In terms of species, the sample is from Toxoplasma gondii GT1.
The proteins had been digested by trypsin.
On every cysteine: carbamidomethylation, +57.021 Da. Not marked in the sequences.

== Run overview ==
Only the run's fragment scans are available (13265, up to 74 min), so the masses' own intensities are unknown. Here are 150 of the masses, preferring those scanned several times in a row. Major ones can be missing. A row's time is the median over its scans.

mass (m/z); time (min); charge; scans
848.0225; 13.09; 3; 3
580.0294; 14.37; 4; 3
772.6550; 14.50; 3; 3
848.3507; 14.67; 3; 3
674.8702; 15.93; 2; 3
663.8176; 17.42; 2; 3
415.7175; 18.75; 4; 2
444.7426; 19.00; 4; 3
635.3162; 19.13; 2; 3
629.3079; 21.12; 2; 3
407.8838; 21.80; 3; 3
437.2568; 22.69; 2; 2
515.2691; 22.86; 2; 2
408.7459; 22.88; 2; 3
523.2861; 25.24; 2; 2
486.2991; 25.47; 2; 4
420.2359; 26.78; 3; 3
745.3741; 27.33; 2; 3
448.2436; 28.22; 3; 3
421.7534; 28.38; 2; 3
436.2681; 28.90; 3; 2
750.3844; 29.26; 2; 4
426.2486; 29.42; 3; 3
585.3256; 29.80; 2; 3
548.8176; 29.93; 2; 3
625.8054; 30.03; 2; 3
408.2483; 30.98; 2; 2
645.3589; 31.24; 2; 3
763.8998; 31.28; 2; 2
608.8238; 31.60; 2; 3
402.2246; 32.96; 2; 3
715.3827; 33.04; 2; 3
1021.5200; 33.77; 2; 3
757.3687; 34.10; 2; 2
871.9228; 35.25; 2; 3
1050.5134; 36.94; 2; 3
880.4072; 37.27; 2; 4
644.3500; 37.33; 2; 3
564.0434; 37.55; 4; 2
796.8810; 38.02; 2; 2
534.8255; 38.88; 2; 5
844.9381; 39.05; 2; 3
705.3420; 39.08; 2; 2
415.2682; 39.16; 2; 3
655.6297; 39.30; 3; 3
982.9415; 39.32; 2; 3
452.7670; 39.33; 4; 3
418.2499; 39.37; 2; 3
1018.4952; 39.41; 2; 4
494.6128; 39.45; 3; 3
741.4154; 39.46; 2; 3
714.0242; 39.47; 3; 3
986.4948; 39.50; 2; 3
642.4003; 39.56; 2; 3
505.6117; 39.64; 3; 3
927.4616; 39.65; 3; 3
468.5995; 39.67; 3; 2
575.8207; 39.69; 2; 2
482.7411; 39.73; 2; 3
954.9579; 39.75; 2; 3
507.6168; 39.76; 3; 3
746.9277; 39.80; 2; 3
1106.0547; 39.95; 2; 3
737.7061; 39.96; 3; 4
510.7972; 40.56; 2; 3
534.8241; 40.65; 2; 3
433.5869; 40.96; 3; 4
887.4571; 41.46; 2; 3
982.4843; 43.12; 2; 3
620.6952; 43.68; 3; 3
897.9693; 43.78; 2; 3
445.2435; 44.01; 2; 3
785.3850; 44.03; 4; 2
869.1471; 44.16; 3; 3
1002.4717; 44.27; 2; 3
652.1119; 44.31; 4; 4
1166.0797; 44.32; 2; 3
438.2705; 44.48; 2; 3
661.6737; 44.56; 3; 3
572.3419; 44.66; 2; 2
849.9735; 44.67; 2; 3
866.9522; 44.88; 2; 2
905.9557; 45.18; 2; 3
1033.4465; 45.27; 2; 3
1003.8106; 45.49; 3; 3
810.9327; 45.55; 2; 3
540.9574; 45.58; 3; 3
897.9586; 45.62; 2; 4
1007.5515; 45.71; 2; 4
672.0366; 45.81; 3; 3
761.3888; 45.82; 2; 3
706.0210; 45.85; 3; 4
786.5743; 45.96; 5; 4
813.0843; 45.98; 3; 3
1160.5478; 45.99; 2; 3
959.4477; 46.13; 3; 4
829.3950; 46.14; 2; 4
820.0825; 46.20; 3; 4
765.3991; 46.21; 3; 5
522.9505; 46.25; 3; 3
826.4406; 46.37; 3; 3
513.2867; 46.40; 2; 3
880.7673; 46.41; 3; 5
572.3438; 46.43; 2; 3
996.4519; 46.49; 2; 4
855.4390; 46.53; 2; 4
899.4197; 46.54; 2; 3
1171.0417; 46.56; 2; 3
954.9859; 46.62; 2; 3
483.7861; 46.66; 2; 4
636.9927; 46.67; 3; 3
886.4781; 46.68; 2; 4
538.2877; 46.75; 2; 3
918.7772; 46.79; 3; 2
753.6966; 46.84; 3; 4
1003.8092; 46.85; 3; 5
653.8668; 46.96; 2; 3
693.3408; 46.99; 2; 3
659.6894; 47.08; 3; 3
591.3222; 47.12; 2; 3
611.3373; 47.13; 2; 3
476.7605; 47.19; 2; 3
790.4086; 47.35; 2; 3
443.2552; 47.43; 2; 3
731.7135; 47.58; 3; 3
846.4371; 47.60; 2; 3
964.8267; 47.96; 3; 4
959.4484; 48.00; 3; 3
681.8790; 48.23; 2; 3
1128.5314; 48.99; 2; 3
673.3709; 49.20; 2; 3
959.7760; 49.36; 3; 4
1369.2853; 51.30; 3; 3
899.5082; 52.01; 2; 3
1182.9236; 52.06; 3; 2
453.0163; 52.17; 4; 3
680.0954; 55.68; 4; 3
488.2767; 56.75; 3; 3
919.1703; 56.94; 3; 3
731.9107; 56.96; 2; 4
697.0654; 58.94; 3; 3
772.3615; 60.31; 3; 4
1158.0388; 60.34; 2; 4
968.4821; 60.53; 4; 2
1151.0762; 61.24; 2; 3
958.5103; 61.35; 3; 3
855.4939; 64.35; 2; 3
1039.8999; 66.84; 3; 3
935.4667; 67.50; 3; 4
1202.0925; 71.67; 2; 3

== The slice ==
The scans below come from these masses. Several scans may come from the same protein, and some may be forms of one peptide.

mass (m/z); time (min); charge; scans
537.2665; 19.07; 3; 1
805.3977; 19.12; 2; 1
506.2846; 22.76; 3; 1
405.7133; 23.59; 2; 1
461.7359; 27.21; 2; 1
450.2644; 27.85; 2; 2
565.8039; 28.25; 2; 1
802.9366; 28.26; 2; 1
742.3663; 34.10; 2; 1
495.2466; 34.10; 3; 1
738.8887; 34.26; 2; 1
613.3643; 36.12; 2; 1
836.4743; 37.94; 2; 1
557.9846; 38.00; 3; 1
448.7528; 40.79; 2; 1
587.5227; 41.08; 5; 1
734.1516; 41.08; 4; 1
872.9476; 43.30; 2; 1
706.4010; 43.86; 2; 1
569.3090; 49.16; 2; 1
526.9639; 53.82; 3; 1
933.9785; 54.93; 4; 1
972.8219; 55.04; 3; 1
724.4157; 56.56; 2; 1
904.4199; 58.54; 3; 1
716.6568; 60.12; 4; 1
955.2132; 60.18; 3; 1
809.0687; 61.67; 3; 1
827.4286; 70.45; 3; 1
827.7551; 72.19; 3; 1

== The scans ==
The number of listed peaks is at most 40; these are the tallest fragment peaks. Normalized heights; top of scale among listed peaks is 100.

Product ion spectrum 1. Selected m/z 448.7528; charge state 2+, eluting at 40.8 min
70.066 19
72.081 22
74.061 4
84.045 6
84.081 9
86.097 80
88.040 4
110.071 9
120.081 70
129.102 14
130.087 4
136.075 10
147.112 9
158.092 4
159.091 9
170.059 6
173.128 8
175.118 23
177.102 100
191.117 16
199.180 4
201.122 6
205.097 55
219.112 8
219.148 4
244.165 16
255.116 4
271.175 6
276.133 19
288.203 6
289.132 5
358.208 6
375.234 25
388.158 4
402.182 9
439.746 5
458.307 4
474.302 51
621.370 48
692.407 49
Putative peptide: GFAFVSLR (99%)
From: DEAD/DEAH box helicase domain-containing protein (TGGT1_284050, S7UNJ3)
Peak labels:
70.066 19 ?
72.081 22 imm V
74.061 4 ?
84.045 6 ?
84.081 9 ?
86.097 80 imm L/I
88.040 4 ?
110.071 9 ?
120.081 70 imm F
129.102 14 ?
130.087 4 ?
136.075 10 ?
147.112 9 ?
158.092 4 y1-NH3
159.091 9 ?
170.059 6 ?
173.128 8 internal-SL-CO
175.118 23 y1
177.102 100 a2
191.117 16 internal-FA-CO
199.180 4 ?
201.122 6 internal-SL
205.097 55 b2
219.112 8 internal-FA
219.148 4 ?
244.165 16 ?
255.116 4 ?
271.175 6 y2-NH3
276.133 19 b3
288.203 6 y2
289.132 5 ?
358.208 6 y3-NH3
375.234 25 y3
388.158 4 ?
402.182 9 ?
439.746 5 precursor-H2O(2+)
458.307 4 ?
474.302 51 y4
621.370 48 y5
692.407 49 y6

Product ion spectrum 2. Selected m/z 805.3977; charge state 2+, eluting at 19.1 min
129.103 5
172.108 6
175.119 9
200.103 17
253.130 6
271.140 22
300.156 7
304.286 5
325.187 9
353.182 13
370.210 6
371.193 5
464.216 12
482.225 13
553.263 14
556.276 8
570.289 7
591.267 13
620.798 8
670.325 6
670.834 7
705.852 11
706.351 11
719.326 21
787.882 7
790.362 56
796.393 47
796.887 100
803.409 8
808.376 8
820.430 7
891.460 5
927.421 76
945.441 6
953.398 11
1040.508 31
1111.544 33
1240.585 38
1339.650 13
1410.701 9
Putative peptide: QAAVEALHAQCQQR (99%)
From: Putative anonymous antigen-1 (TGGT1_312630, S7W1P0)
Peak labels:
129.103 5 ?
172.108 6 a2
175.119 9 y1
200.103 17 b2
253.130 6 b3-H2O
271.140 22 b3
300.156 7 internal-AVE
304.286 5 ?
325.187 9 ?
353.182 13 b4-NH3
370.210 6 b4
371.193 5 internal-AAVE
464.216 12 y7(2+)
482.225 13 b5-NH3
553.263 14 b6-NH3
556.276 8 y9(2+)
570.289 7 b6
591.267 13 y4
620.798 8 y10(2+)
670.325 6 y11(2+)
670.834 7 ?
705.852 11 y12(2+)
706.351 11 y12(2+) 13C
719.326 21 y5
787.882 7 ?
790.362 56 y6
796.393 47 precursor-H2O(2+)
796.887 100 precursor-NH3(2+)
803.409 8 b8-NH3
808.376 8 ?
820.430 7 b8
891.460 5 ?
927.421 76 y7
945.441 6 ?
953.398 11 ?
1040.508 31 y8
1111.544 33 y9
1240.585 38 y10
1339.650 13 y11
1410.701 9 y12

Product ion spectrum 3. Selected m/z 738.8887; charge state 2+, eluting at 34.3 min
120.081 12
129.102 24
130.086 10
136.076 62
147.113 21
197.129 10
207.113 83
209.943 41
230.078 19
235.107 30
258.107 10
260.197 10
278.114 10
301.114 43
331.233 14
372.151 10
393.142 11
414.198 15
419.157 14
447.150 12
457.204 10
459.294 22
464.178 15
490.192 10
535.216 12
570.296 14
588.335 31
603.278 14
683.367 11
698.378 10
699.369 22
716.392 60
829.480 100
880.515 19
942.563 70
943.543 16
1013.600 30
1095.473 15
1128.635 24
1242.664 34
Putative peptide: AYNDALIQEQALK (99%)
From: Putative anonymous antigen-1 (TGGT1_312630, S7W1P0)
Peak labels:
120.081 12 ?
129.102 24 y1-H2O
130.086 10 y1-NH3
136.076 62 imm Y
147.113 21 y1
197.129 10 ?
207.113 83 a2
209.943 41 ?
230.078 19 internal-ND
235.107 30 b2
258.107 10 internal-QE
260.197 10 y2
278.114 10 internal-YN
301.114 43 internal-NDA
331.233 14 y3
372.151 10 ?
393.142 11 internal-YND
414.198 15 internal-NDAL
419.157 14 ?
447.150 12 b4-NH3
457.204 10 internal-QEQA
459.294 22 y4
464.178 15 b4
490.192 10 ?
535.216 12 b5
570.296 14 ?
588.335 31 y5
603.278 14 ?
683.367 11 ?
698.378 10 y6-H2O
699.369 22 y6-NH3
716.392 60 y6
829.480 100 y7
880.515 19 ?
942.563 70 y8
943.543 16 ?
1013.600 30 y9
1095.473 15 ?
1128.635 24 y10
1242.664 34 y11

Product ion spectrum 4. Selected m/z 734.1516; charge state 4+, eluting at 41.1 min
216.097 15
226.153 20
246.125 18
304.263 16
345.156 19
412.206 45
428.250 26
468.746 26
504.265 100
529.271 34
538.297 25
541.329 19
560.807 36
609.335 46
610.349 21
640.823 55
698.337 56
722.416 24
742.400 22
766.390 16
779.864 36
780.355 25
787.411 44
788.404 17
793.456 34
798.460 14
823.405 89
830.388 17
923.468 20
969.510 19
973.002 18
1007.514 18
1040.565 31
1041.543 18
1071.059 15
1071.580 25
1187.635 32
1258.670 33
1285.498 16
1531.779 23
Putative peptide: ALPKPNTAPVVTNVCLAFANICIGHKK (90%)
From: Putative anonymous antigen-1 (TGGT1_312630, S7W1P0)
Peak labels:
216.097 15 ?
226.153 20 ?
246.125 18 ?
304.263 16 ?
345.156 19 internal-CLA
412.206 45 ?
428.250 26 y7(2+)
468.746 26 ?
504.265 100 ?
529.271 34 ?
538.297 25 internal-PKPNT
541.329 19 ?
560.807 36 ?
609.335 46 internal-PKPNTA
610.349 21 ?
640.823 55 ?
698.337 56 ?
722.416 24 b7
742.400 22 y6
766.390 16 y13(2+)
779.864 36 ?
780.355 25 ?
787.411 44 ?
788.404 17 ?
793.456 34 b8
798.460 14 ?
823.405 89 ?
830.388 17 ?
923.468 20 y16(2+)
969.510 19 y8
973.002 18 y17(2+)
1007.514 18 ?
1040.565 31 y9
1041.543 18 ?
1071.059 15 y19(2+)
1071.580 25 ?
1187.635 32 y10
1258.670 33 y11
1285.498 16 ?
1531.779 23 y13

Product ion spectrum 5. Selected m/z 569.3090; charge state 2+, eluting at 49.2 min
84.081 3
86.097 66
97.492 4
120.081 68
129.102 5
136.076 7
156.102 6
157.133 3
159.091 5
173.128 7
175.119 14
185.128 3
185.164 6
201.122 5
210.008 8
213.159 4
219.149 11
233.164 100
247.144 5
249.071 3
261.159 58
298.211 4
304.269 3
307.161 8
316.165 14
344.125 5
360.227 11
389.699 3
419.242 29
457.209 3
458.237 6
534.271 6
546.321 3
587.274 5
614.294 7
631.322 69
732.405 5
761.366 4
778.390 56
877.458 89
Putative peptide: FIVFPDMLR (99%)
From: Small nuclear ribonucleoprotein Sm D3 (TGGT1_309740, A0A125YS34)
Peak labels:
84.081 3 ?
86.097 66 imm L/I
97.492 4 ?
120.081 68 imm F
129.102 5 ?
136.076 7 ?
156.102 6 ?
157.133 3 ?
159.091 5 ?
173.128 7 ?
175.119 14 y1
185.128 3 ?
185.164 6 internal-IV-CO
201.122 5 ?
210.008 8 ?
213.159 4 internal-IV
219.149 11 internal-VF-CO
233.164 100 a2
247.144 5 internal-VF
249.071 3 ?
261.159 58 b2
298.211 4 ?
304.269 3 ?
307.161 8 y5-H2O(2+)
316.165 14 y5(2+)
344.125 5 internal-PDM
360.227 11 b3
389.699 3 y6(2+)
419.242 29 y3
457.209 3 internal-PDML
458.237 6 ?
534.271 6 y4
546.321 3 ?
587.274 5 ?
614.294 7 y5-NH3
631.322 69 y5
732.405 5 ?
761.366 4 y6-NH3
778.390 56 y6
877.458 89 y7

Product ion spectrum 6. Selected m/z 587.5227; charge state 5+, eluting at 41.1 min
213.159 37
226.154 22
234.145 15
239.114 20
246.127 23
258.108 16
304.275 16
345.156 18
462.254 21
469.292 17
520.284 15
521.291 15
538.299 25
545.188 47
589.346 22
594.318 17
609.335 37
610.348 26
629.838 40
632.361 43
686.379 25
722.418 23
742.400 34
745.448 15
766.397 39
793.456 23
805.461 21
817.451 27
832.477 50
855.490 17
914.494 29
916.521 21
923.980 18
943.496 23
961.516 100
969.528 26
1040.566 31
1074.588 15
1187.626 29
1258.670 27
The same neutral mass as scan 4, in a different charge state and at about the same time. The peaks in common include that scan's b7, b8, y6, y8, y9, y10, y11 and y13(2+).
Putative peptide: ALPKPNTAPVVTNVCLAFANICIGHKK (90%)
From: Putative anonymous antigen-1 (TGGT1_312630, S7W1P0)
Peak labels:
213.159 37 ?
226.154 22 ?
234.145 15 ?
239.114 20 ?
246.127 23 ?
258.108 16 ?
304.275 16 ?
345.156 18 internal-CLA
462.254 21 ?
469.292 17 y4
520.284 15 ?
521.291 15 ?
538.299 25 internal-PKPNT
545.188 47 ?
589.346 22 ?
594.318 17 y10(2+)
609.335 37 internal-PKPNTA
610.348 26 ?
629.838 40 y11(2+)
632.361 43 ?
686.379 25 y12(2+)
722.418 23 b7
742.400 34 y6
745.448 15 ?
766.397 39 y13(2+)
793.456 23 b8
805.461 21 ?
817.451 27 ?
832.477 50 ?
855.490 17 y7
914.494 29 ?
916.521 21 ?
923.980 18 ?
943.496 23 ?
961.516 100 ?
969.528 26 y8
1040.566 31 y9
1074.588 15 ?
1187.626 29 y10
1258.670 27 y11

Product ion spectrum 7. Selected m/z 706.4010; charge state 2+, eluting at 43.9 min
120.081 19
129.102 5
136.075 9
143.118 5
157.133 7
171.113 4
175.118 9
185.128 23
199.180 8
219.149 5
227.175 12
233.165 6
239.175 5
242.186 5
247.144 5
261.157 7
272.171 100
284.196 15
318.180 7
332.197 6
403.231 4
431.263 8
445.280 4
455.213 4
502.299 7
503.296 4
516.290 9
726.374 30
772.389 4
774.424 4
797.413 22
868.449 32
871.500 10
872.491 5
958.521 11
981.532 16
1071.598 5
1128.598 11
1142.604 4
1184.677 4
Putative peptide: LAVFLAAPLEDPR (99%)
From: Putative anonymous antigen-1 (TGGT1_312630, S7W1P0)
Peak labels:
120.081 19 imm F
129.102 5 ?
136.075 9 ?
143.118 5 internal-AV-CO
157.133 7 a2
171.113 4 internal-AV
175.118 9 y1
185.128 23 b2
199.180 8 ?
219.149 5 internal-VF-CO
227.175 12 ?
233.165 6 internal-FL-CO
239.175 5 ?
242.186 5 ?
247.144 5 internal-VF
261.157 7 internal-FL
272.171 100 y2
284.196 15 b3
318.180 7 internal-AVF
332.197 6 internal-FLA
403.231 4 internal-FLAA
431.263 8 b4
445.280 4 ?
455.213 4 internal-PLED
502.299 7 ?
503.296 4 ?
516.290 9 ?
726.374 30 y6
772.389 4 ?
774.424 4 ?
797.413 22 y7
868.449 32 y8
871.500 10 ?
872.491 5 ?
958.521 11 ?
981.532 16 y9
1071.598 5 ?
1128.598 11 y10
1142.604 4 ?
1184.677 4 ?

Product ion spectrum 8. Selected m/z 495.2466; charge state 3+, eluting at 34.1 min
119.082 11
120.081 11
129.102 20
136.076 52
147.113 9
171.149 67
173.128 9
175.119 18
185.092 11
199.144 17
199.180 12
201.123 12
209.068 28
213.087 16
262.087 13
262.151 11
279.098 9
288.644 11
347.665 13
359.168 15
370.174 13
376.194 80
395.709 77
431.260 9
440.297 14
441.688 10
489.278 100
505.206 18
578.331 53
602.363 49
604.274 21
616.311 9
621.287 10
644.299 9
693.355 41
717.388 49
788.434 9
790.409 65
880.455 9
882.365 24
Putative peptide: TCKDVYDLLNSR (99%)
From: Putative anonymous antigen-1 (TGGT1_312630, S7W1P0)
Peak labels:
119.082 11 ?
120.081 11 ?
129.102 20 ?
136.076 52 imm Y
147.113 9 ?
171.149 67 ?
173.128 9 ?
175.119 18 y1
185.092 11 ?
199.144 17 ?
199.180 12 ?
201.123 12 ?
209.068 28 ?
213.087 16 ?
262.087 13 b2
262.151 11 y2
279.098 9 internal-YD
288.644 11 ?
347.665 13 ?
359.168 15 y3-NH3
370.174 13 ?
376.194 80 y3
395.709 77 ?
431.260 9 ?
440.297 14 ?
441.688 10 b7(2+)
489.278 100 y4
505.206 18 b4
578.331 53 ?
602.363 49 y5
604.274 21 b5
616.311 9 ?
621.287 10 ?
644.299 9 ?
693.355 41 ?
717.388 49 y6
788.434 9 ?
790.409 65 ?
880.455 9 y7
882.365 24 b7

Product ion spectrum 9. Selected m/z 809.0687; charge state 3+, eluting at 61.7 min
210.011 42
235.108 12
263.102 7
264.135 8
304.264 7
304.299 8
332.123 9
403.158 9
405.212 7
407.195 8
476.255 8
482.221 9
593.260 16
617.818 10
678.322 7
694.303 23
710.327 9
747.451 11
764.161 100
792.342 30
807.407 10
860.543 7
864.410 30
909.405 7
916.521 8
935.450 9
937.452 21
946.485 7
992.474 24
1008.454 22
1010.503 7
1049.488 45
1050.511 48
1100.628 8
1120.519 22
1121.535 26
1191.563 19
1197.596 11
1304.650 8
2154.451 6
Putative peptide: AGLYAAMACVLLAAGGAGLTGEMEK (99%)
From: Putative anonymous antigen-1 (TGGT1_312630, S7W1P0)
Peak labels:
210.011 42 ?
235.108 12 internal-YA
263.102 7 ?
264.135 8 ?
304.264 7 ?
304.299 8 ?
332.123 9 ?
403.158 9 ?
405.212 7 b4
407.195 8 y3
476.255 8 b5
482.221 9 ?
593.260 16 y5
617.818 10 ?
678.322 7 b7
694.303 23 y6
710.327 9 ?
747.451 11 ?
764.161 100 ?
792.342 30 ?
807.407 10 y7
860.543 7 ?
864.410 30 y8
909.405 7 b9
916.521 8 ?
935.450 9 y9
937.452 21 ?
946.485 7 ?
992.474 24 y10
1008.454 22 b10
1010.503 7 ?
1049.488 45 y11
1050.511 48 ?
1100.628 8 ?
1120.519 22 y12
1121.535 26 b11
1191.563 19 y13
1197.596 11 ?
1304.650 8 y14
2154.451 6 ?

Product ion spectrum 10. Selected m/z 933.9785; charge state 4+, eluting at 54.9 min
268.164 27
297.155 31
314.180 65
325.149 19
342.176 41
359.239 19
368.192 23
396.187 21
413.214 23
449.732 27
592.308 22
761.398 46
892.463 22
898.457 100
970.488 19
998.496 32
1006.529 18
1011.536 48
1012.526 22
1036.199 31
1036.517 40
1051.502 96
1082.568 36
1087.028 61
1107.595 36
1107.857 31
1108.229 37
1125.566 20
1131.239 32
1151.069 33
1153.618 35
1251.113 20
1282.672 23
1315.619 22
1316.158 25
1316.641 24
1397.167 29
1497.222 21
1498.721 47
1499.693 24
Putative peptide: AGNVATLISLYESLKAPQSQYSEEAAIHCLEALR (99%)
From: Putative anonymous antigen-1 (TGGT1_312630, S7W1P0)
Peak labels:
268.164 27 ?
297.155 31 internal-APQ
314.180 65 a4
325.149 19 b4-NH3
342.176 41 b4
359.239 19 y3
368.192 23 ?
396.187 21 b5-NH3
413.214 23 b5
449.732 27 y7(2+)
592.308 22 ?
761.398 46 y6
892.463 22 ?
898.457 100 y7
970.488 19 ?
998.496 32 y26(3+)
1006.529 18 ?
1011.536 48 y8
1012.526 22 ?
1036.199 31 y27(3+)
1036.517 40 ?
1051.502 96 y18(2+)
1082.568 36 y9
1087.028 61 y19(2+)
1107.595 36 ?
1107.857 31 ?
1108.229 37 ?
1125.566 20 b31(3+)
1131.239 32 y30(3+)
1151.069 33 y20(2+)
1153.618 35 y10
1251.113 20 y22(2+)
1282.672 23 y11
1315.619 22 ?
1316.158 25 ?
1316.641 24 ?
1397.167 29 y24(2+)
1497.222 21 y26(2+)
1498.721 47 y13
1499.693 24 ?

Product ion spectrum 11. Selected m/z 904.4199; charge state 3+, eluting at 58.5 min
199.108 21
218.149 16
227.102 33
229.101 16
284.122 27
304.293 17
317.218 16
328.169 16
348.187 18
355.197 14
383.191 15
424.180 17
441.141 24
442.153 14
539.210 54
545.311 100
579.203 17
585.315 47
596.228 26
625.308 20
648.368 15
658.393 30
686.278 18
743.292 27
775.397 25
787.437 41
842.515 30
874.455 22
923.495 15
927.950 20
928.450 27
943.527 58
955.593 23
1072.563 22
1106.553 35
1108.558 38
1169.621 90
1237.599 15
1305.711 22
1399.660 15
Putative peptide: FTMCLFGPPNDDFPEGVELPMVAK (90%)
From: Putative anonymous antigen-1 (TGGT1_312630, S7W1P0)
Peak labels:
199.108 21 ?
218.149 16 y2
227.102 33 ?
229.101 16 ?
284.122 27 internal-PEG
304.293 17 ?
317.218 16 y3
328.169 16 internal-PMV
348.187 18 ?
355.197 14 ?
383.191 15 internal-PEGV
424.180 17 internal-PPND
441.141 24 ?
442.153 14 internal-PNDD
539.210 54 internal-PPNDD
545.311 100 y5
579.203 17 ?
585.315 47 y11(2+)
596.228 26 ?
625.308 20 ?
648.368 15 ?
658.393 30 y6
686.278 18 internal-PPNDDF
743.292 27 ?
775.397 25 ?
787.437 41 y7
842.515 30 ?
874.455 22 ?
923.495 15 ?
927.950 20 y17(2+)
928.450 27 y17(2+) 13C
943.527 58 y9
955.593 23 ?
1072.563 22 y10
1106.553 35 ?
1108.558 38 ?
1169.621 90 y11
1237.599 15 ?
1305.711 22 ?
1399.660 15 ?

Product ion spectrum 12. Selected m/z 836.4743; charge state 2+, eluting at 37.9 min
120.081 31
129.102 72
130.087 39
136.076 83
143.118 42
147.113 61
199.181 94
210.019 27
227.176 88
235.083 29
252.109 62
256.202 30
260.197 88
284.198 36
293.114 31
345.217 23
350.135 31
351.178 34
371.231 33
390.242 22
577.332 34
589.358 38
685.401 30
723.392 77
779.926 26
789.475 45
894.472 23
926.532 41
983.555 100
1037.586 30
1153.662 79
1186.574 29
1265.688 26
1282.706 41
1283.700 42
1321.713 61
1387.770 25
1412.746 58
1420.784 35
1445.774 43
Putative peptide: LLYEGLGHTVTVEIK (99%)
From: Small nuclear ribonucleoprotein Sm D3 (TGGT1_309740, A0A125YS34)
Peak labels:
120.081 31 ?
129.102 72 y1-H2O
130.087 39 y1-NH3
136.076 83 imm Y
143.118 42 ?
147.113 61 y1
199.181 94 a2
210.019 27 ?
227.176 88 b2
235.083 29 ?
252.109 62 ?
256.202 30 ?
260.197 88 y2
284.198 36 ?
293.114 31 internal-YE
345.217 23 ?
350.135 31 internal-YEG
351.178 34 ?
371.231 33 y3-H2O
390.242 22 b3
577.332 34 y11(2+)
589.358 38 y5
685.401 30 ?
723.392 77 y13(2+)
779.926 26 y14(2+)
789.475 45 y7
894.472 23 ?
926.532 41 y8
983.555 100 y9
1037.586 30 ?
1153.662 79 y11
1186.574 29 ?
1265.688 26 b12-H2O
1282.706 41 y12
1283.700 42 b12
1321.713 61 ?
1387.770 25 ?
1412.746 58 b13
1420.784 35 ?
1445.774 43 y13

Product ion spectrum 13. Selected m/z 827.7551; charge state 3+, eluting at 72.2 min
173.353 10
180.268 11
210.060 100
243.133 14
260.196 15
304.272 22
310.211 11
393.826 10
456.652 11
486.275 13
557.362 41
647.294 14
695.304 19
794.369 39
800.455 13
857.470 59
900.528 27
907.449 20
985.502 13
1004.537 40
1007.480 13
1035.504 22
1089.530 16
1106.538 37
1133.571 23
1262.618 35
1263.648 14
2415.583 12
Putative peptide: FN[Deamidated]GFEVVLQAIEEFGENPTVIK (90%)
From: Putative anonymous antigen-1 (TGGT1_312630, S7W1P0)
Peak labels:
173.353 10 ?
180.268 11 ?
210.060 100 ?
243.133 14 internal-IE
260.196 15 y2
304.272 22 ?
310.211 11 ?
393.826 10 ?
456.652 11 ?
486.275 13 ?
557.362 41 y5
647.294 14 ?
695.304 19 b6
794.369 39 b7
800.455 13 y7
857.470 59 y8
900.528 27 ?
907.449 20 b8
985.502 13 ?
1004.537 40 y9
1007.480 13 ?
1035.504 22 b9
1089.530 16 b10-NH3
1106.538 37 b10
1133.571 23 y10
1262.618 35 y11
1263.648 14 ?
2415.583 12 ?

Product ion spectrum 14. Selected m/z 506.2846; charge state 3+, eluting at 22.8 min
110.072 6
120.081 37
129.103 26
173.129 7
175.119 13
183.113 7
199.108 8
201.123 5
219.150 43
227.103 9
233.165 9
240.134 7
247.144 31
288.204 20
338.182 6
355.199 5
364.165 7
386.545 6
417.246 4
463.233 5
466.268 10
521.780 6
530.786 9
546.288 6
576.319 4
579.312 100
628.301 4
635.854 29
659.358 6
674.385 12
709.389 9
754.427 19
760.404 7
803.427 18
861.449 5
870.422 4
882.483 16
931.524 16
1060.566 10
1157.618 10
Putative peptide: VFLPEKEKEEIR (99%)
From: Putative anonymous antigen-1 (TGGT1_312630, S7W1P0)
Peak labels:
110.072 6 ?
120.081 37 imm F
129.103 26 ?
173.129 7 ?
175.119 13 y1
183.113 7 ?
199.108 8 internal-PE-CO
201.123 5 ?
219.150 43 a2
227.103 9 internal-PE
233.165 9 ?
240.134 7 ?
247.144 31 b2
288.204 20 y2
338.182 6 ?
355.199 5 internal-PEK
364.165 7 ?
386.545 6 y9(3+)
417.246 4 y3
463.233 5 ?
466.268 10 y7(2+)
521.780 6 y8-H2O(2+)
530.786 9 y8(2+)
546.288 6 y4
576.319 4 ?
579.312 100 y9(2+)
628.301 4 ?
635.854 29 y10(2+)
659.358 6 ?
674.385 12 y5
709.389 9 y11(2+)
754.427 19 ?
760.404 7 ?
803.427 18 y6
861.449 5 ?
870.422 4 ?
882.483 16 ?
931.524 16 y7
1060.566 10 y8
1157.618 10 y9

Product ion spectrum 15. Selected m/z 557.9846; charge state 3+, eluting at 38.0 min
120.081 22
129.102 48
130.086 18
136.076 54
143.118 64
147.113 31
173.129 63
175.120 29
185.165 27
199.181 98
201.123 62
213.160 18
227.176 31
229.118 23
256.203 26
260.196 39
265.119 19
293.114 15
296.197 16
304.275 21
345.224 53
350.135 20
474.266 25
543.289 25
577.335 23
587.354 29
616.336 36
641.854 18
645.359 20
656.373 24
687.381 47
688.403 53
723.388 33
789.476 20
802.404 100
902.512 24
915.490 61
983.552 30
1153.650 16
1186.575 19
Same neutral mass as scan 12, at another charge and at about the same time. Shared peaks include scan 12's b2, y1, y2, y7, y9, y11, y11(2+) and y13(2+).
Putative peptide: LLYEGLGHTVTVEIK (99%)
From: Small nuclear ribonucleoprotein Sm D3 (TGGT1_309740, A0A125YS34)
Peak labels:
120.081 22 ?
129.102 48 y1-H2O
130.086 18 y1-NH3
136.076 54 imm Y
143.118 64 ?
147.113 31 y1
173.129 63 ?
175.120 29 ?
185.165 27 ?
199.181 98 a2
201.123 62 ?
213.160 18 ?
227.176 31 b2
229.118 23 ?
256.203 26 ?
260.196 39 y2
265.119 19 ?
293.114 15 ?
296.197 16 ?
304.275 21 ?
345.224 53 ?
350.135 20 internal-YEG
474.266 25 ?
543.289 25 ?
577.335 23 y11(2+)
587.354 29 ?
616.336 36 ?
641.854 18 y12(2+)
645.359 20 ?
656.373 24 ?
687.381 47 ?
688.403 53 ?
723.388 33 y13(2+)
789.476 20 y7
802.404 100 ?
902.512 24 ?
915.490 61 ?
983.552 30 y9
1153.650 16 y11
1186.575 19 ?
Likely interfering peptide: SLIDAGVDGLR, charge 2, m/z 558.31; its peaks: 175.12: y1, 201.12: b2, 345.22: y3, 687.38: y7, 802.40: y8, 915.49: y9

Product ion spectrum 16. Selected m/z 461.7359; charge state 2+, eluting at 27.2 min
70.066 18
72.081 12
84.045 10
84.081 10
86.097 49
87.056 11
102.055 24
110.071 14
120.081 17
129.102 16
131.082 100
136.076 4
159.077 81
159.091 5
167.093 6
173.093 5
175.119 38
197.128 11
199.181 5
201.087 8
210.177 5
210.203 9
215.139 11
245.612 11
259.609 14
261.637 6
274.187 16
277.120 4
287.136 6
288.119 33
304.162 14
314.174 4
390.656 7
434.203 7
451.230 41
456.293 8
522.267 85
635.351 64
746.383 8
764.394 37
Putative peptide: SAELAFER (99%)
From: Putative anonymous antigen-1 (TGGT1_312630, S7W1P0)
Peak labels:
70.066 18 ?
72.081 12 ?
84.045 10 imm E-H2O
84.081 10 ?
86.097 49 imm L/I
87.056 11 ?
102.055 24 imm E
110.071 14 ?
120.081 17 imm F
129.102 16 ?
131.082 100 a2
136.076 4 ?
159.077 81 b2
159.091 5 ?
167.093 6 ?
173.093 5 internal-AE-CO
175.119 38 y1
197.128 11 ?
199.181 5 ?
201.087 8 internal-AE
210.177 5 ?
210.203 9 ?
215.139 11 ?
245.612 11 ?
259.609 14 ?
261.637 6 y4(2+)
274.187 16 ?
277.120 4 internal-FE
287.136 6 y2-NH3
288.119 33 b3
304.162 14 y2
314.174 4 internal-AEL
390.656 7 ?
434.203 7 y3-NH3
451.230 41 y3
456.293 8 ?
522.267 85 y4
635.351 64 y5
746.383 8 y6-H2O
764.394 37 y6

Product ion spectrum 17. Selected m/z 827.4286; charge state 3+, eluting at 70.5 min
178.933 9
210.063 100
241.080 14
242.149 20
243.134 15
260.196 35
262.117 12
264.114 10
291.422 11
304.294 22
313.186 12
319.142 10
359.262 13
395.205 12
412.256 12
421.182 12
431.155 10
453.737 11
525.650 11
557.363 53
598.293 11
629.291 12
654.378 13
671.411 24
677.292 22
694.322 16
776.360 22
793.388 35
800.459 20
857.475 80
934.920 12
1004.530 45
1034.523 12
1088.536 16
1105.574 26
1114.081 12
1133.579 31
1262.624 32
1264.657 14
Relative to scan 13, the neutral mass is about 0.98 Da lighter. Shared peaks include that scan's y2, y5, y7, y8, y9, y10 and y11. Shifted by that mass: that scan's b6 to 694.32, b7 to 793.39, b9 to 1034.52, b10 to 1105.57.
Putative peptide: FNGFEVVLQAIEEFGENPTVIK (99%)
From: Putative anonymous antigen-1 (TGGT1_312630, S7W1P0)
Peak labels:
178.933 9 ?
210.063 100 ?
241.080 14 ?
242.149 20 internal-LQ
243.134 15 internal-IE
260.196 35 y2
262.117 12 b2
264.114 10 ?
291.422 11 ?
304.294 22 ?
313.186 12 internal-LQA
319.142 10 b3
359.262 13 y3
395.205 12 ?
412.256 12 internal-VLQA
421.182 12 ?
431.155 10 ?
453.737 11 ?
525.650 11 ?
557.363 53 y5
598.293 11 ?
629.291 12 ?
654.378 13 y6-NH3
671.411 24 y6
677.292 22 b6-NH3
694.322 16 b6
776.360 22 b7-NH3
793.388 35 b7
800.459 20 y7
857.475 80 y8
934.920 12 ?
1004.530 45 y9
1034.523 12 b9
1088.536 16 b10-NH3
1105.574 26 b10
1114.081 12 ?
1133.579 31 y10
1262.624 32 y11
1264.657 14 ?

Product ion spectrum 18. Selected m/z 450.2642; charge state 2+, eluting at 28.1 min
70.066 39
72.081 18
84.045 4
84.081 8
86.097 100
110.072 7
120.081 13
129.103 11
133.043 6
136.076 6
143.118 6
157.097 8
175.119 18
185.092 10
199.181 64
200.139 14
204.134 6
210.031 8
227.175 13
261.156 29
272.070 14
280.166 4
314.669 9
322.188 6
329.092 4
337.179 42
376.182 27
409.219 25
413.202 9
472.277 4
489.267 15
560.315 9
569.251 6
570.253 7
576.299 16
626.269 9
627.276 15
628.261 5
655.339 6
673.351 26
Putative peptide: unassigned

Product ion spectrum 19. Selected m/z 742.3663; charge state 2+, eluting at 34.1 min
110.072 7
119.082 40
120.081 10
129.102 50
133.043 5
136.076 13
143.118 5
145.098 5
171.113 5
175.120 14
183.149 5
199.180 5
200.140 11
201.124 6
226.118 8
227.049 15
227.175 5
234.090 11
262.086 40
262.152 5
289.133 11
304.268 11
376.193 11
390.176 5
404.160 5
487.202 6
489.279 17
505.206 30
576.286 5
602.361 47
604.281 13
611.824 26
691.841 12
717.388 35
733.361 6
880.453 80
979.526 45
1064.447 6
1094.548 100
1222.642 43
Same neutral mass as scan 8, in a different charge state and at about the same time. Shared peaks include scan 8's b5, y1, y2, y3, y4, y5, y6 and y7.
Putative peptide: TCKDVYDLLNSR (99%)
From: Putative anonymous antigen-1 (TGGT1_312630, S7W1P0)
Peak labels:
110.072 7 ?
119.082 40 ?
120.081 10 ?
129.102 50 ?
133.043 5 imm C(cam)
136.076 13 imm Y
143.118 5 ?
145.098 5 ?
171.113 5 ?
175.120 14 y1
183.149 5 ?
199.180 5 internal-LL-CO
200.140 11 ?
201.124 6 ?
226.118 8 ?
227.049 15 ?
227.175 5 internal-LL
234.090 11 a2
262.086 40 b2
262.152 5 y2
289.133 11 internal-CK
304.268 11 ?
376.193 11 y3
390.176 5 b3
404.160 5 internal-CKD
487.202 6 b4-H2O
489.279 17 y4
505.206 30 b4
576.286 5 ?
602.361 47 y5
604.281 13 b5
611.824 26 y10(2+)
691.841 12 y11(2+)
717.388 35 y6
733.361 6 precursor-H2O(2+)
880.453 80 y7
979.526 45 y8
1064.447 6 ?
1094.548 100 y9
1222.642 43 y10

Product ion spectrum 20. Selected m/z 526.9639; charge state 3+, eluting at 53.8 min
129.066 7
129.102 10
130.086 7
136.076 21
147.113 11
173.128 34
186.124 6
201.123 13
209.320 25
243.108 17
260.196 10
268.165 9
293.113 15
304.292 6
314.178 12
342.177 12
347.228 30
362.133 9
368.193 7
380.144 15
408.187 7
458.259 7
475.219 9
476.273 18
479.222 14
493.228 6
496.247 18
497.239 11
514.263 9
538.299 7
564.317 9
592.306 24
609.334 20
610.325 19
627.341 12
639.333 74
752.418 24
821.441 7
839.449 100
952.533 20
Putative peptide: AGNVATLISLYESLK (99%)
From: Putative anonymous antigen-1 (TGGT1_312630, S7W1P0)
Peak labels:
129.066 7 b2
129.102 10 y1-H2O
130.086 7 y1-NH3
136.076 21 imm Y
147.113 11 y1
173.128 34 internal-IS-CO
186.124 6 ?
201.123 13 internal-IS
209.320 25 ?
243.108 17 b3
260.196 10 y2
268.165 9 ?
293.113 15 internal-YE
304.292 6 ?
314.178 12 ?
342.177 12 b4
347.228 30 y3
362.133 9 internal-YES-H2O
368.193 7 ?
380.144 15 internal-YES
408.187 7 ?
458.259 7 y4-H2O
475.219 9 ?
476.273 18 y4
479.222 14 ?
493.228 6 internal-SLYE
496.247 18 b6-H2O
497.239 11 b6-NH3
514.263 9 b6
538.299 7 ?
564.317 9 ?
592.306 24 ?
609.334 20 b7-H2O
610.325 19 b7-NH3
627.341 12 b7
639.333 74 y5
752.418 24 y6
821.441 7 y7-H2O
839.449 100 y7
952.533 20 y8

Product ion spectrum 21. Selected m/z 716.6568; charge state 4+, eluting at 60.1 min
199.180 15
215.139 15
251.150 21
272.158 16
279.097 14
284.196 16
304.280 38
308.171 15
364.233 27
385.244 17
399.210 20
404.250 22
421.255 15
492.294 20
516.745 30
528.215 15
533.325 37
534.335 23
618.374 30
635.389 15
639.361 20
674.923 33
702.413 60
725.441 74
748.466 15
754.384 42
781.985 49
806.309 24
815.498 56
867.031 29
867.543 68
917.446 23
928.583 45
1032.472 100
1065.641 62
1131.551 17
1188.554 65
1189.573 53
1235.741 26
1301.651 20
Putative peptide: LIHQFDYDVGLLTLGIHLLGIQSAVK (99%)
From: Putative anonymous antigen-1 (TGGT1_312630, S7W1P0)
Peak labels:
199.180 15 a2
215.139 15 internal-LT
251.150 21 internal-IH
272.158 16 internal-TLG
279.097 14 internal-DY
284.196 16 internal-GLL
304.280 38 ?
308.171 15 internal-GIH
364.233 27 b3
385.244 17 internal-GLLT
399.210 20 ?
404.250 22 y4
421.255 15 internal-LGIH
492.294 20 b4
516.745 30 b8(2+)
528.215 15 ?
533.325 37 y10(2+)
534.335 23 ?
618.374 30 y12(2+)
635.389 15 ?
639.361 20 b5
674.923 33 y13(2+)
702.413 60 y7
725.441 74 y14(2+)
748.466 15 ?
754.384 42 b6
781.985 49 y15(2+)
806.309 24 ?
815.498 56 y8
867.031 29 y17(2+)
867.543 68 ?
917.446 23 b7
928.583 45 y9
1032.472 100 b8
1065.641 62 y10
1131.551 17 b9
1188.554 65 b10
1189.573 53 ?
1235.741 26 y12
1301.651 20 b11

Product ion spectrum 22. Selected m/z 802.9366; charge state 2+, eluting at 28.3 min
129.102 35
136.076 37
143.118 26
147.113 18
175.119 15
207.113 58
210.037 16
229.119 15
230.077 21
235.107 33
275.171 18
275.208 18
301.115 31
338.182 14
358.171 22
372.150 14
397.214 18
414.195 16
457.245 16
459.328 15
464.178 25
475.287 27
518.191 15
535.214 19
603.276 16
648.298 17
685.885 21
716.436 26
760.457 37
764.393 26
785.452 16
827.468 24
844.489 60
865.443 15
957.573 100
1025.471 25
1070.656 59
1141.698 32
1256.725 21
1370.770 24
Against scan 3, the neutral mass is about 128.10 Da heavier. The peaks in common include that scan's b2, b4, b5 and y1. Shifted by that mass: scan 3's y3 to 459.33 (y4 here), y5 to 716.44 (y6 here), y6 to 844.49 (y7 here), y7 to 957.57 (y8 here), y8 to 1070.66 (y9 here).
Putative peptide: AYNDALIQEQALKK (99%)
From: Putative anonymous antigen-1 (TGGT1_312630, S7W1P0)
Peak labels:
129.102 35 y1-H2O
136.076 37 imm Y
143.118 26 ?
147.113 18 y1
175.119 15 ?
207.113 58 a2
210.037 16 ?
229.119 15 ?
230.077 21 internal-ND
235.107 33 b2
275.171 18 ?
275.208 18 y2
301.115 31 internal-NDA
338.182 14 ?
358.171 22 ?
372.150 14 ?
397.214 18 ?
414.195 16 internal-NDAL
457.245 16 ?
459.328 15 y4
464.178 25 b4
475.287 27 ?
518.191 15 b5-NH3
535.214 19 b5
603.276 16 ?
648.298 17 b6
685.885 21 y12(2+)
716.436 26 y6
760.457 37 ?
764.393 26 ?
785.452 16 ?
827.468 24 y7-NH3
844.489 60 y7
865.443 15 ?
957.573 100 y8
1025.471 25 ?
1070.656 59 y9
1141.698 32 y10
1256.725 21 y11
1370.770 24 y12

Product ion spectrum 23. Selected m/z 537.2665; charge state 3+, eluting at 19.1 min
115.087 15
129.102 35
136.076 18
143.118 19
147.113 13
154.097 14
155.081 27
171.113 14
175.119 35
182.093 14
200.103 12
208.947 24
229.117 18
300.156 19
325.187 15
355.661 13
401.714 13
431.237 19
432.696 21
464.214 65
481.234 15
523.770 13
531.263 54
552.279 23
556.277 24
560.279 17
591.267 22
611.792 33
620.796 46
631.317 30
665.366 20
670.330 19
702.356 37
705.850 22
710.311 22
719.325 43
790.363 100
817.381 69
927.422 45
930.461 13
The same neutral mass as scan 2, in a different charge state and at about the same time. The peaks in common include scan 2's y5, y6, y7, y7(2+), y9(2+), y10(2+), y11(2+) and y12(2+).
Putative peptide: QAAVEALHAQCQQR (99%)
From: Putative anonymous antigen-1 (TGGT1_312630, S7W1P0)
Peak labels:
115.087 15 ?
129.102 35 ?
136.076 18 ?
143.118 19 internal-AV-CO
147.113 13 ?
154.097 14 ?
155.081 27 ?
171.113 14 internal-AV
175.119 35 y1
182.093 14 b2-H2O
200.103 12 b2
208.947 24 ?
229.117 18 internal-VE
300.156 19 internal-AVE
325.187 15 ?
355.661 13 ?
401.714 13 b8-H2O(2+)
431.237 19 y3
432.696 21 ?
464.214 65 y7(2+)
481.234 15 ?
523.770 13 ?
531.263 54 precursor-H2O(3+)
552.279 23 b6-H2O
556.277 24 y9(2+)
560.279 17 ?
591.267 22 y4
611.792 33 y10-H2O(2+)
620.796 46 y10(2+)
631.317 30 ?
665.366 20 b7-H2O
670.330 19 y11(2+)
702.356 37 ?
705.850 22 y12(2+)
710.311 22 ?
719.325 43 y5
790.363 100 y6
817.381 69 ?
927.422 45 y7
930.461 13 ?

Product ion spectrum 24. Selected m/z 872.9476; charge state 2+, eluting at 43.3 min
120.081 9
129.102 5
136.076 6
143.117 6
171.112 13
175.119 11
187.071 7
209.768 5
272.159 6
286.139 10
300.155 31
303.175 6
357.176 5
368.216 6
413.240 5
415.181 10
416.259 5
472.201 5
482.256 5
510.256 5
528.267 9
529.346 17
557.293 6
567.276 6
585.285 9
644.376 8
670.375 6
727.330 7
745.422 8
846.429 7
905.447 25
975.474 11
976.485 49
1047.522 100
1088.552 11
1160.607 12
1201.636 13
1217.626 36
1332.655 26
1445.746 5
Putative peptide: IGELN[Deamidated]GIAACTDLLQR (99%)
From: Putative anonymous antigen-1 (TGGT1_312630, S7W1P0)
Peak labels:
120.081 9 ?
129.102 5 ?
136.076 6 ?
143.117 6 a2
171.112 13 b2
175.119 11 y1
187.071 7 internal-GE
209.768 5 ?
272.159 6 a3
286.139 10 internal-LN[Deamidated]G
300.155 31 b3
303.175 6 y2
357.176 5 internal-N[Deamidated]GIA
368.216 6 ?
413.240 5 b4
415.181 10 internal-GELN[Deamidated]
416.259 5 y3
472.201 5 ?
482.256 5 ?
510.256 5 b5-H2O
528.267 9 b5
529.346 17 y4
557.293 6 a6
567.276 6 b6-H2O
585.285 9 b6
644.376 8 y5
670.375 6 ?
727.330 7 ?
745.422 8 y6
846.429 7 ?
905.447 25 y7
975.474 11 ?
976.485 49 y8
1047.522 100 y9
1088.552 11 ?
1160.607 12 y10
1201.636 13 ?
1217.626 36 y11
1332.655 26 y12
1445.746 5 y13

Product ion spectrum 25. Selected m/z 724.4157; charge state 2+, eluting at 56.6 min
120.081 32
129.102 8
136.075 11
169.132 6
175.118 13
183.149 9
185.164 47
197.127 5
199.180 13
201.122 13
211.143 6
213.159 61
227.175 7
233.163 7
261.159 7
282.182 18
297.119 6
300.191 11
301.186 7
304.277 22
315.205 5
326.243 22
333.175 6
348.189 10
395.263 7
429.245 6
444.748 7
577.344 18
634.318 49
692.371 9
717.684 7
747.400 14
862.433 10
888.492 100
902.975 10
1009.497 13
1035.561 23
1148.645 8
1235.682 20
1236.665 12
Putative peptide: VLSLFPVDLAFAR (99%)
From: DEAD/DEAH box helicase domain-containing protein (TGGT1_284050, S7UNJ3)
Peak labels:
120.081 32 imm F
129.102 8 ?
136.075 11 ?
169.132 6 internal-PV-CO
175.118 13 y1
183.149 9 ?
185.164 47 a2
197.127 5 internal-PV
199.180 13 ?
201.122 13 internal-LS
211.143 6 ?
213.159 61 b2
227.175 7 ?
233.163 7 internal-LF-CO
261.159 7 internal-LF
282.182 18 b3-H2O
297.119 6 ?
300.191 11 b3
301.186 7 ?
304.277 22 ?
315.205 5 ?
326.243 22 ?
333.175 6 ?
348.189 10 internal-SLF
395.263 7 b4-H2O
429.245 6 ?
444.748 7 y8(2+)
577.344 18 y5
634.318 49 ?
692.371 9 y6
717.684 7 ?
747.400 14 ?
862.433 10 ?
888.492 100 y8
902.975 10 ?
1009.497 13 ?
1035.561 23 y9
1148.645 8 y10
1235.682 20 y11
1236.665 12 ?

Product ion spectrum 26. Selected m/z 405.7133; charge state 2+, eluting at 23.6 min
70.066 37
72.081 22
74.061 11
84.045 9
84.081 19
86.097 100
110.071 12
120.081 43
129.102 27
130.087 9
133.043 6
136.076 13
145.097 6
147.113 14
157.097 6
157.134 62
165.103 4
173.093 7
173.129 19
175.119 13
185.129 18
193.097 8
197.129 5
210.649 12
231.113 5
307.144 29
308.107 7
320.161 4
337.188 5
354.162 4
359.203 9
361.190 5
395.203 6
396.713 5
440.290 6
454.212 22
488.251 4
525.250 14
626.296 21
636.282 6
Putative peptide: ALTAFCK (99%)
From: Putative anonymous antigen-1 (TGGT1_312630, S7W1P0)
Peak labels:
70.066 37 ?
72.081 22 ?
74.061 11 imm T
84.045 9 ?
84.081 19 imm K-NH3
86.097 100 imm L/I
110.071 12 ?
120.081 43 imm F
129.102 27 y1-H2O
130.087 9 y1-NH3
133.043 6 imm C(cam)
136.076 13 ?
145.097 6 internal-TA-CO
147.113 14 y1
157.097 6 ?
157.134 62 a2
165.103 4 ?
173.093 7 internal-TA
173.129 19 ?
175.119 13 ?
185.129 18 b2
193.097 8 ?
197.129 5 ?
210.649 12 ?
231.113 5 ?
307.144 29 y2
308.107 7 internal-FC
320.161 4 internal-TAF
337.188 5 ?
354.162 4 ?
359.203 9 ?
361.190 5 y6-H2O(2+)
395.203 6 ?
396.713 5 ?
440.290 6 ?
454.212 22 y3
488.251 4 ?
525.250 14 y4
626.296 21 y5
636.282 6 ?

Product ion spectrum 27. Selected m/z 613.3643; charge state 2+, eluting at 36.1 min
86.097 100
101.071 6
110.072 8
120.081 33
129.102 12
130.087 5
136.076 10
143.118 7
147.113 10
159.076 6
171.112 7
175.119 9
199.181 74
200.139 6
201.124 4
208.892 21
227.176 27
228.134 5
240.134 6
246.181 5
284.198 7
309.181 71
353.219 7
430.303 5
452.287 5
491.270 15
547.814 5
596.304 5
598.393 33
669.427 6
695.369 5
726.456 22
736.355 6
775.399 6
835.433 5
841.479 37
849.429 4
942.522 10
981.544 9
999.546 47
Putative peptide: LLGTN[Deamidated]GAPAALVK (99%)
From: Putative anonymous antigen-1 (TGGT1_312630, S7W1P0)
Peak labels:
86.097 100 imm L/I
101.071 6 ?
110.072 8 ?
120.081 33 ?
129.102 12 y1-H2O
130.087 5 y1-NH3
136.076 10 ?
143.118 7 internal-LG-CO
147.113 10 y1
159.076 6 internal-GT
171.112 7 internal-LG
175.119 9 ?
199.181 74 a2
200.139 6 ?
201.124 4 ?
208.892 21 ?
227.176 27 b2
228.134 5 ?
240.134 6 internal-APA
246.181 5 y2
284.198 7 b3
309.181 71 ?
353.219 7 internal-PAAL
430.303 5 y4
452.287 5 internal-PAALV
491.270 15 y11-H2O(2+)
547.814 5 y12-H2O(2+)
596.304 5 ?
598.393 33 y6
669.427 6 y7
695.369 5 ?
726.456 22 y8
736.355 6 ?
775.399 6 ?
835.433 5 ?
841.479 37 y9
849.429 4 ?
942.522 10 y10
981.544 9 y11-H2O
999.546 47 y11

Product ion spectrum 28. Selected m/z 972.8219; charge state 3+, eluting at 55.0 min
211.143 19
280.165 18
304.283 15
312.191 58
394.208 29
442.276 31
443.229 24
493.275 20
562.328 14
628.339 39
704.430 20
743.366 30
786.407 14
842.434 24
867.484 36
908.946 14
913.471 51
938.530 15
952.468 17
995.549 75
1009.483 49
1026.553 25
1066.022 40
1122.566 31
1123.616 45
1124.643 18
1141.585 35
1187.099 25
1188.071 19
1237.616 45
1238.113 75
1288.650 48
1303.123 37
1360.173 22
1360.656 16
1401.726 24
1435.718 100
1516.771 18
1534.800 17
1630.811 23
Putative peptide: TPIMTELINSWNDYDKGAYTTTLLR (99%)
From: Putative anonymous antigen-1 (TGGT1_312630, S7W1P0)
Peak labels:
211.143 19 internal-PI
280.165 18 ?
304.283 15 ?
312.191 58 b3
394.208 29 ?
442.276 31 ?
443.229 24 b4
493.275 20 ?
562.328 14 y10(2+)
628.339 39 ?
704.430 20 y6
743.366 30 ?
786.407 14 b7
842.434 24 ?
867.484 36 y7
908.946 14 y15(2+)
913.471 51 ?
938.530 15 y8
952.468 17 y16(2+)
995.549 75 y9
1009.483 49 y17(2+)
1026.553 25 ?
1066.022 40 y18(2+)
1122.566 31 y19(2+)
1123.616 45 ?
1124.643 18 ?
1141.585 35 ?
1187.099 25 y20(2+)
1188.071 19 ?
1237.616 45 y21(2+)
1238.113 75 y21(2+) 13C
1288.650 48 ?
1303.123 37 y22(2+)
1360.173 22 ?
1360.656 16 ?
1401.726 24 y12
1435.718 100 ?
1516.771 18 y13
1534.800 17 ?
1630.811 23 y14

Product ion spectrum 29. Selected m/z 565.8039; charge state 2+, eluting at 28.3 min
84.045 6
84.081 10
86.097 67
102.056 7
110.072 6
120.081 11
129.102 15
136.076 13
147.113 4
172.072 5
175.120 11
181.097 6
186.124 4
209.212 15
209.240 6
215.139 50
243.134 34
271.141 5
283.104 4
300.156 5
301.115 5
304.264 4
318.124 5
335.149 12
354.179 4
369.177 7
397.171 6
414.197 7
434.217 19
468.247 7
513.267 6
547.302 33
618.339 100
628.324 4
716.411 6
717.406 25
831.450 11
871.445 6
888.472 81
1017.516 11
Putative peptide: LEGNVALVCR (99%)
From: Putative anonymous antigen-1 (TGGT1_312630, S7W1P0)
Peak labels:
84.045 6 imm E-H2O
84.081 10 ?
86.097 67 imm L/I
102.056 7 imm E
110.072 6 ?
120.081 11 ?
129.102 15 ?
136.076 13 ?
147.113 4 ?
172.072 5 internal-GN
175.120 11 y1
181.097 6 ?
186.124 4 ?
209.212 15 ?
209.240 6 ?
215.139 50 a2
243.134 34 b2
271.141 5 internal-GNV
283.104 4 internal-EGN-H2O
300.156 5 b3
301.115 5 internal-EGN
304.264 4 ?
318.124 5 y2-NH3
335.149 12 y2
354.179 4 ?
369.177 7 ?
397.171 6 b4-NH3
414.197 7 b4
434.217 19 y3
468.247 7 ?
513.267 6 b5
547.302 33 y4
618.339 100 y5
628.324 4 ?
716.411 6 ?
717.406 25 y6
831.450 11 y7
871.445 6 y8-NH3
888.472 81 y8
1017.516 11 y9

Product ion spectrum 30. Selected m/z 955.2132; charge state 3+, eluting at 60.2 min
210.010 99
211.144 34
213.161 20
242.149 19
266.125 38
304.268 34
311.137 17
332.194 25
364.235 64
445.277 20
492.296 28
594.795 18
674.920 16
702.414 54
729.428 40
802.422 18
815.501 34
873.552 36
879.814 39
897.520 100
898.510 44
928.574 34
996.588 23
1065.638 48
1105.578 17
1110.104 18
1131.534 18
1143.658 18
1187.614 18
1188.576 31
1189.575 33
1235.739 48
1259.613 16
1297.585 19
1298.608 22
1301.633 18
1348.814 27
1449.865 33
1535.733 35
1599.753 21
The same neutral mass as scan 21, in a different charge state and at about the same time. The peaks in common include that scan's b10, b11, y7, y8, y9, y10, y12 and y13(2+).
Putative peptide: LIHQFDYDVGLLTLGIHLLGIQSAVK (99%)
From: Putative anonymous antigen-1 (TGGT1_312630, S7W1P0)
Peak labels:
210.010 99 ?
211.144 34 ?
213.161 20 ?
242.149 19 ?
266.125 38 ?
304.268 34 ?
311.137 17 ?
332.194 25 ?
364.235 64 b3
445.277 20 ?
492.296 28 b4
594.795 18 b10(2+)
674.920 16 y13(2+)
702.414 54 y7
729.428 40 ?
802.422 18 ?
815.501 34 y8
873.552 36 ?
879.814 39 y24(3+)
897.520 100 ?
898.510 44 ?
928.574 34 y9
996.588 23 ?
1065.638 48 y10
1105.578 17 ?
1110.104 18 b20(2+)
1131.534 18 b9
1143.658 18 ?
1187.614 18 ?
1188.576 31 b10
1189.575 33 b10 13C
1235.739 48 y12
1259.613 16 ?
1297.585 19 ?
1298.608 22 ?
1301.633 18 b11
1348.814 27 y13
1449.865 33 y14
1535.733 35 ?
1599.753 21 ?

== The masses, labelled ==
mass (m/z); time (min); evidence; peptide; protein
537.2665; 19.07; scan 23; QAAVEALHAQCQQR; Putative anonymous antigen-1 (S7W1P0)
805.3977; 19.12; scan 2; QAAVEALHAQCQQR; Putative anonymous antigen-1 (S7W1P0)
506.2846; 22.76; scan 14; VFLPEKEKEEIR; Putative anonymous antigen-1 (S7W1P0)
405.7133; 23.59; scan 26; ALTAFCK; Putative anonymous antigen-1 (S7W1P0)
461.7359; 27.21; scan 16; SAELAFER; Putative anonymous antigen-1 (S7W1P0)
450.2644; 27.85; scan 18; no label; -
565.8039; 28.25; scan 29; LEGNVALVCR; Putative anonymous antigen-1 (S7W1P0)
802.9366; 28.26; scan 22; AYNDALIQEQALKK; Putative anonymous antigen-1 (S7W1P0)
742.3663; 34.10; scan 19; TCKDVYDLLNSR; Putative anonymous antigen-1 (S7W1P0)
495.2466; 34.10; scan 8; TCKDVYDLLNSR; Putative anonymous antigen-1 (S7W1P0)
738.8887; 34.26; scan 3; AYNDALIQEQALK; Putative anonymous antigen-1 (S7W1P0)
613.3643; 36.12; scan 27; LLGTN[Deamidated]GAPAALVK; Putative anonymous antigen-1 (S7W1P0)
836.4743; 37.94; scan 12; LLYEGLGHTVTVEIK; Small nuclear ribonucleoprotein Sm D3 (A0A125YS34)
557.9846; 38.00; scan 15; LLYEGLGHTVTVEIK; Small nuclear ribonucleoprotein Sm D3 (A0A125YS34)
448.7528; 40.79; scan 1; GFAFVSLR; DEAD/DEAH box helicase domain-containing protein (S7UNJ3)
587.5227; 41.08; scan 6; ALPKPNTAPVVTNVCLAFANICIGHKK; Putative anonymous antigen-1 (S7W1P0)
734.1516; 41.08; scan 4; ALPKPNTAPVVTNVCLAFANICIGHKK; Putative anonymous antigen-1 (S7W1P0)
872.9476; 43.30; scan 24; IGELN[Deamidated]GIAACTDLLQR; Putative anonymous antigen-1 (S7W1P0)
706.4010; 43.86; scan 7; LAVFLAAPLEDPR; Putative anonymous antigen-1 (S7W1P0)
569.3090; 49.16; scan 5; FIVFPDMLR; Small nuclear ribonucleoprotein Sm D3 (A0A125YS34)
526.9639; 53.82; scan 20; AGNVATLISLYESLK; Putative anonymous antigen-1 (S7W1P0)
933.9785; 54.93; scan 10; AGNVATLISLYESLKAPQSQYSEEAAIHCLEALR; Putative anonymous antigen-1 (S7W1P0)
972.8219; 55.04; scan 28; TPIMTELINSWNDYDKGAYTTTLLR; Putative anonymous antigen-1 (S7W1P0)
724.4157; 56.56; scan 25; VLSLFPVDLAFAR; DEAD/DEAH box helicase domain-containing protein (S7UNJ3)
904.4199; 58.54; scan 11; FTMCLFGPPNDDFPEGVELPMVAK; Putative anonymous antigen-1 (S7W1P0)
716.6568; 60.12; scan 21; LIHQFDYDVGLLTLGIHLLGIQSAVK; Putative anonymous antigen-1 (S7W1P0)
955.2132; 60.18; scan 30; LIHQFDYDVGLLTLGIHLLGIQSAVK; Putative anonymous antigen-1 (S7W1P0)
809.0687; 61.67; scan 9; AGLYAAMACVLLAAGGAGLTGEMEK; Putative anonymous antigen-1 (S7W1P0)
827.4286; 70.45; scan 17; FNGFEVVLQAIEEFGENPTVIK; Putative anonymous antigen-1 (S7W1P0)
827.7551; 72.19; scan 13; FN[Deamidated]GFEVVLQAIEEFGENPTVIK; Putative anonymous antigen-1 (S7W1P0)

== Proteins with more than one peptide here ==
- Scans 1 and 25: 2 peptides of DEAD/DEAH box helicase domain-containing protein (TGGT1_284050, S7UNJ3). These scans cover residues 1746-1758 and 2250-2257 of its 2545 residues.
- Scans 2, 3, 4, 6, 7, 8, 9, 10, 11, 13, 14, 16, 17, 19, 20, 21, 22, 23, 24, 26, 27, 28, 29 and 30: 19 peptides of Putative anonymous antigen-1 (TGGT1_312630, S7W1P0). These scans cover residues 940-973, 982-989, 1233-1245, 1271-1280, 1480-1493, 1513-1559, 1670-1681, 1773-1779, 1838-1862, 1923-1965, 2013-2025, 2162-2187, 2284-2297, 2526-2537 and 2593-2616 of its 2639 residues.
- Scans 5, 12 and 15: 2 peptides of Small nuclear ribonucleoprotein Sm D3 (TGGT1_309740, A0A125YS34). These scans cover residues 10-24 and 71-79 of its 131 residues.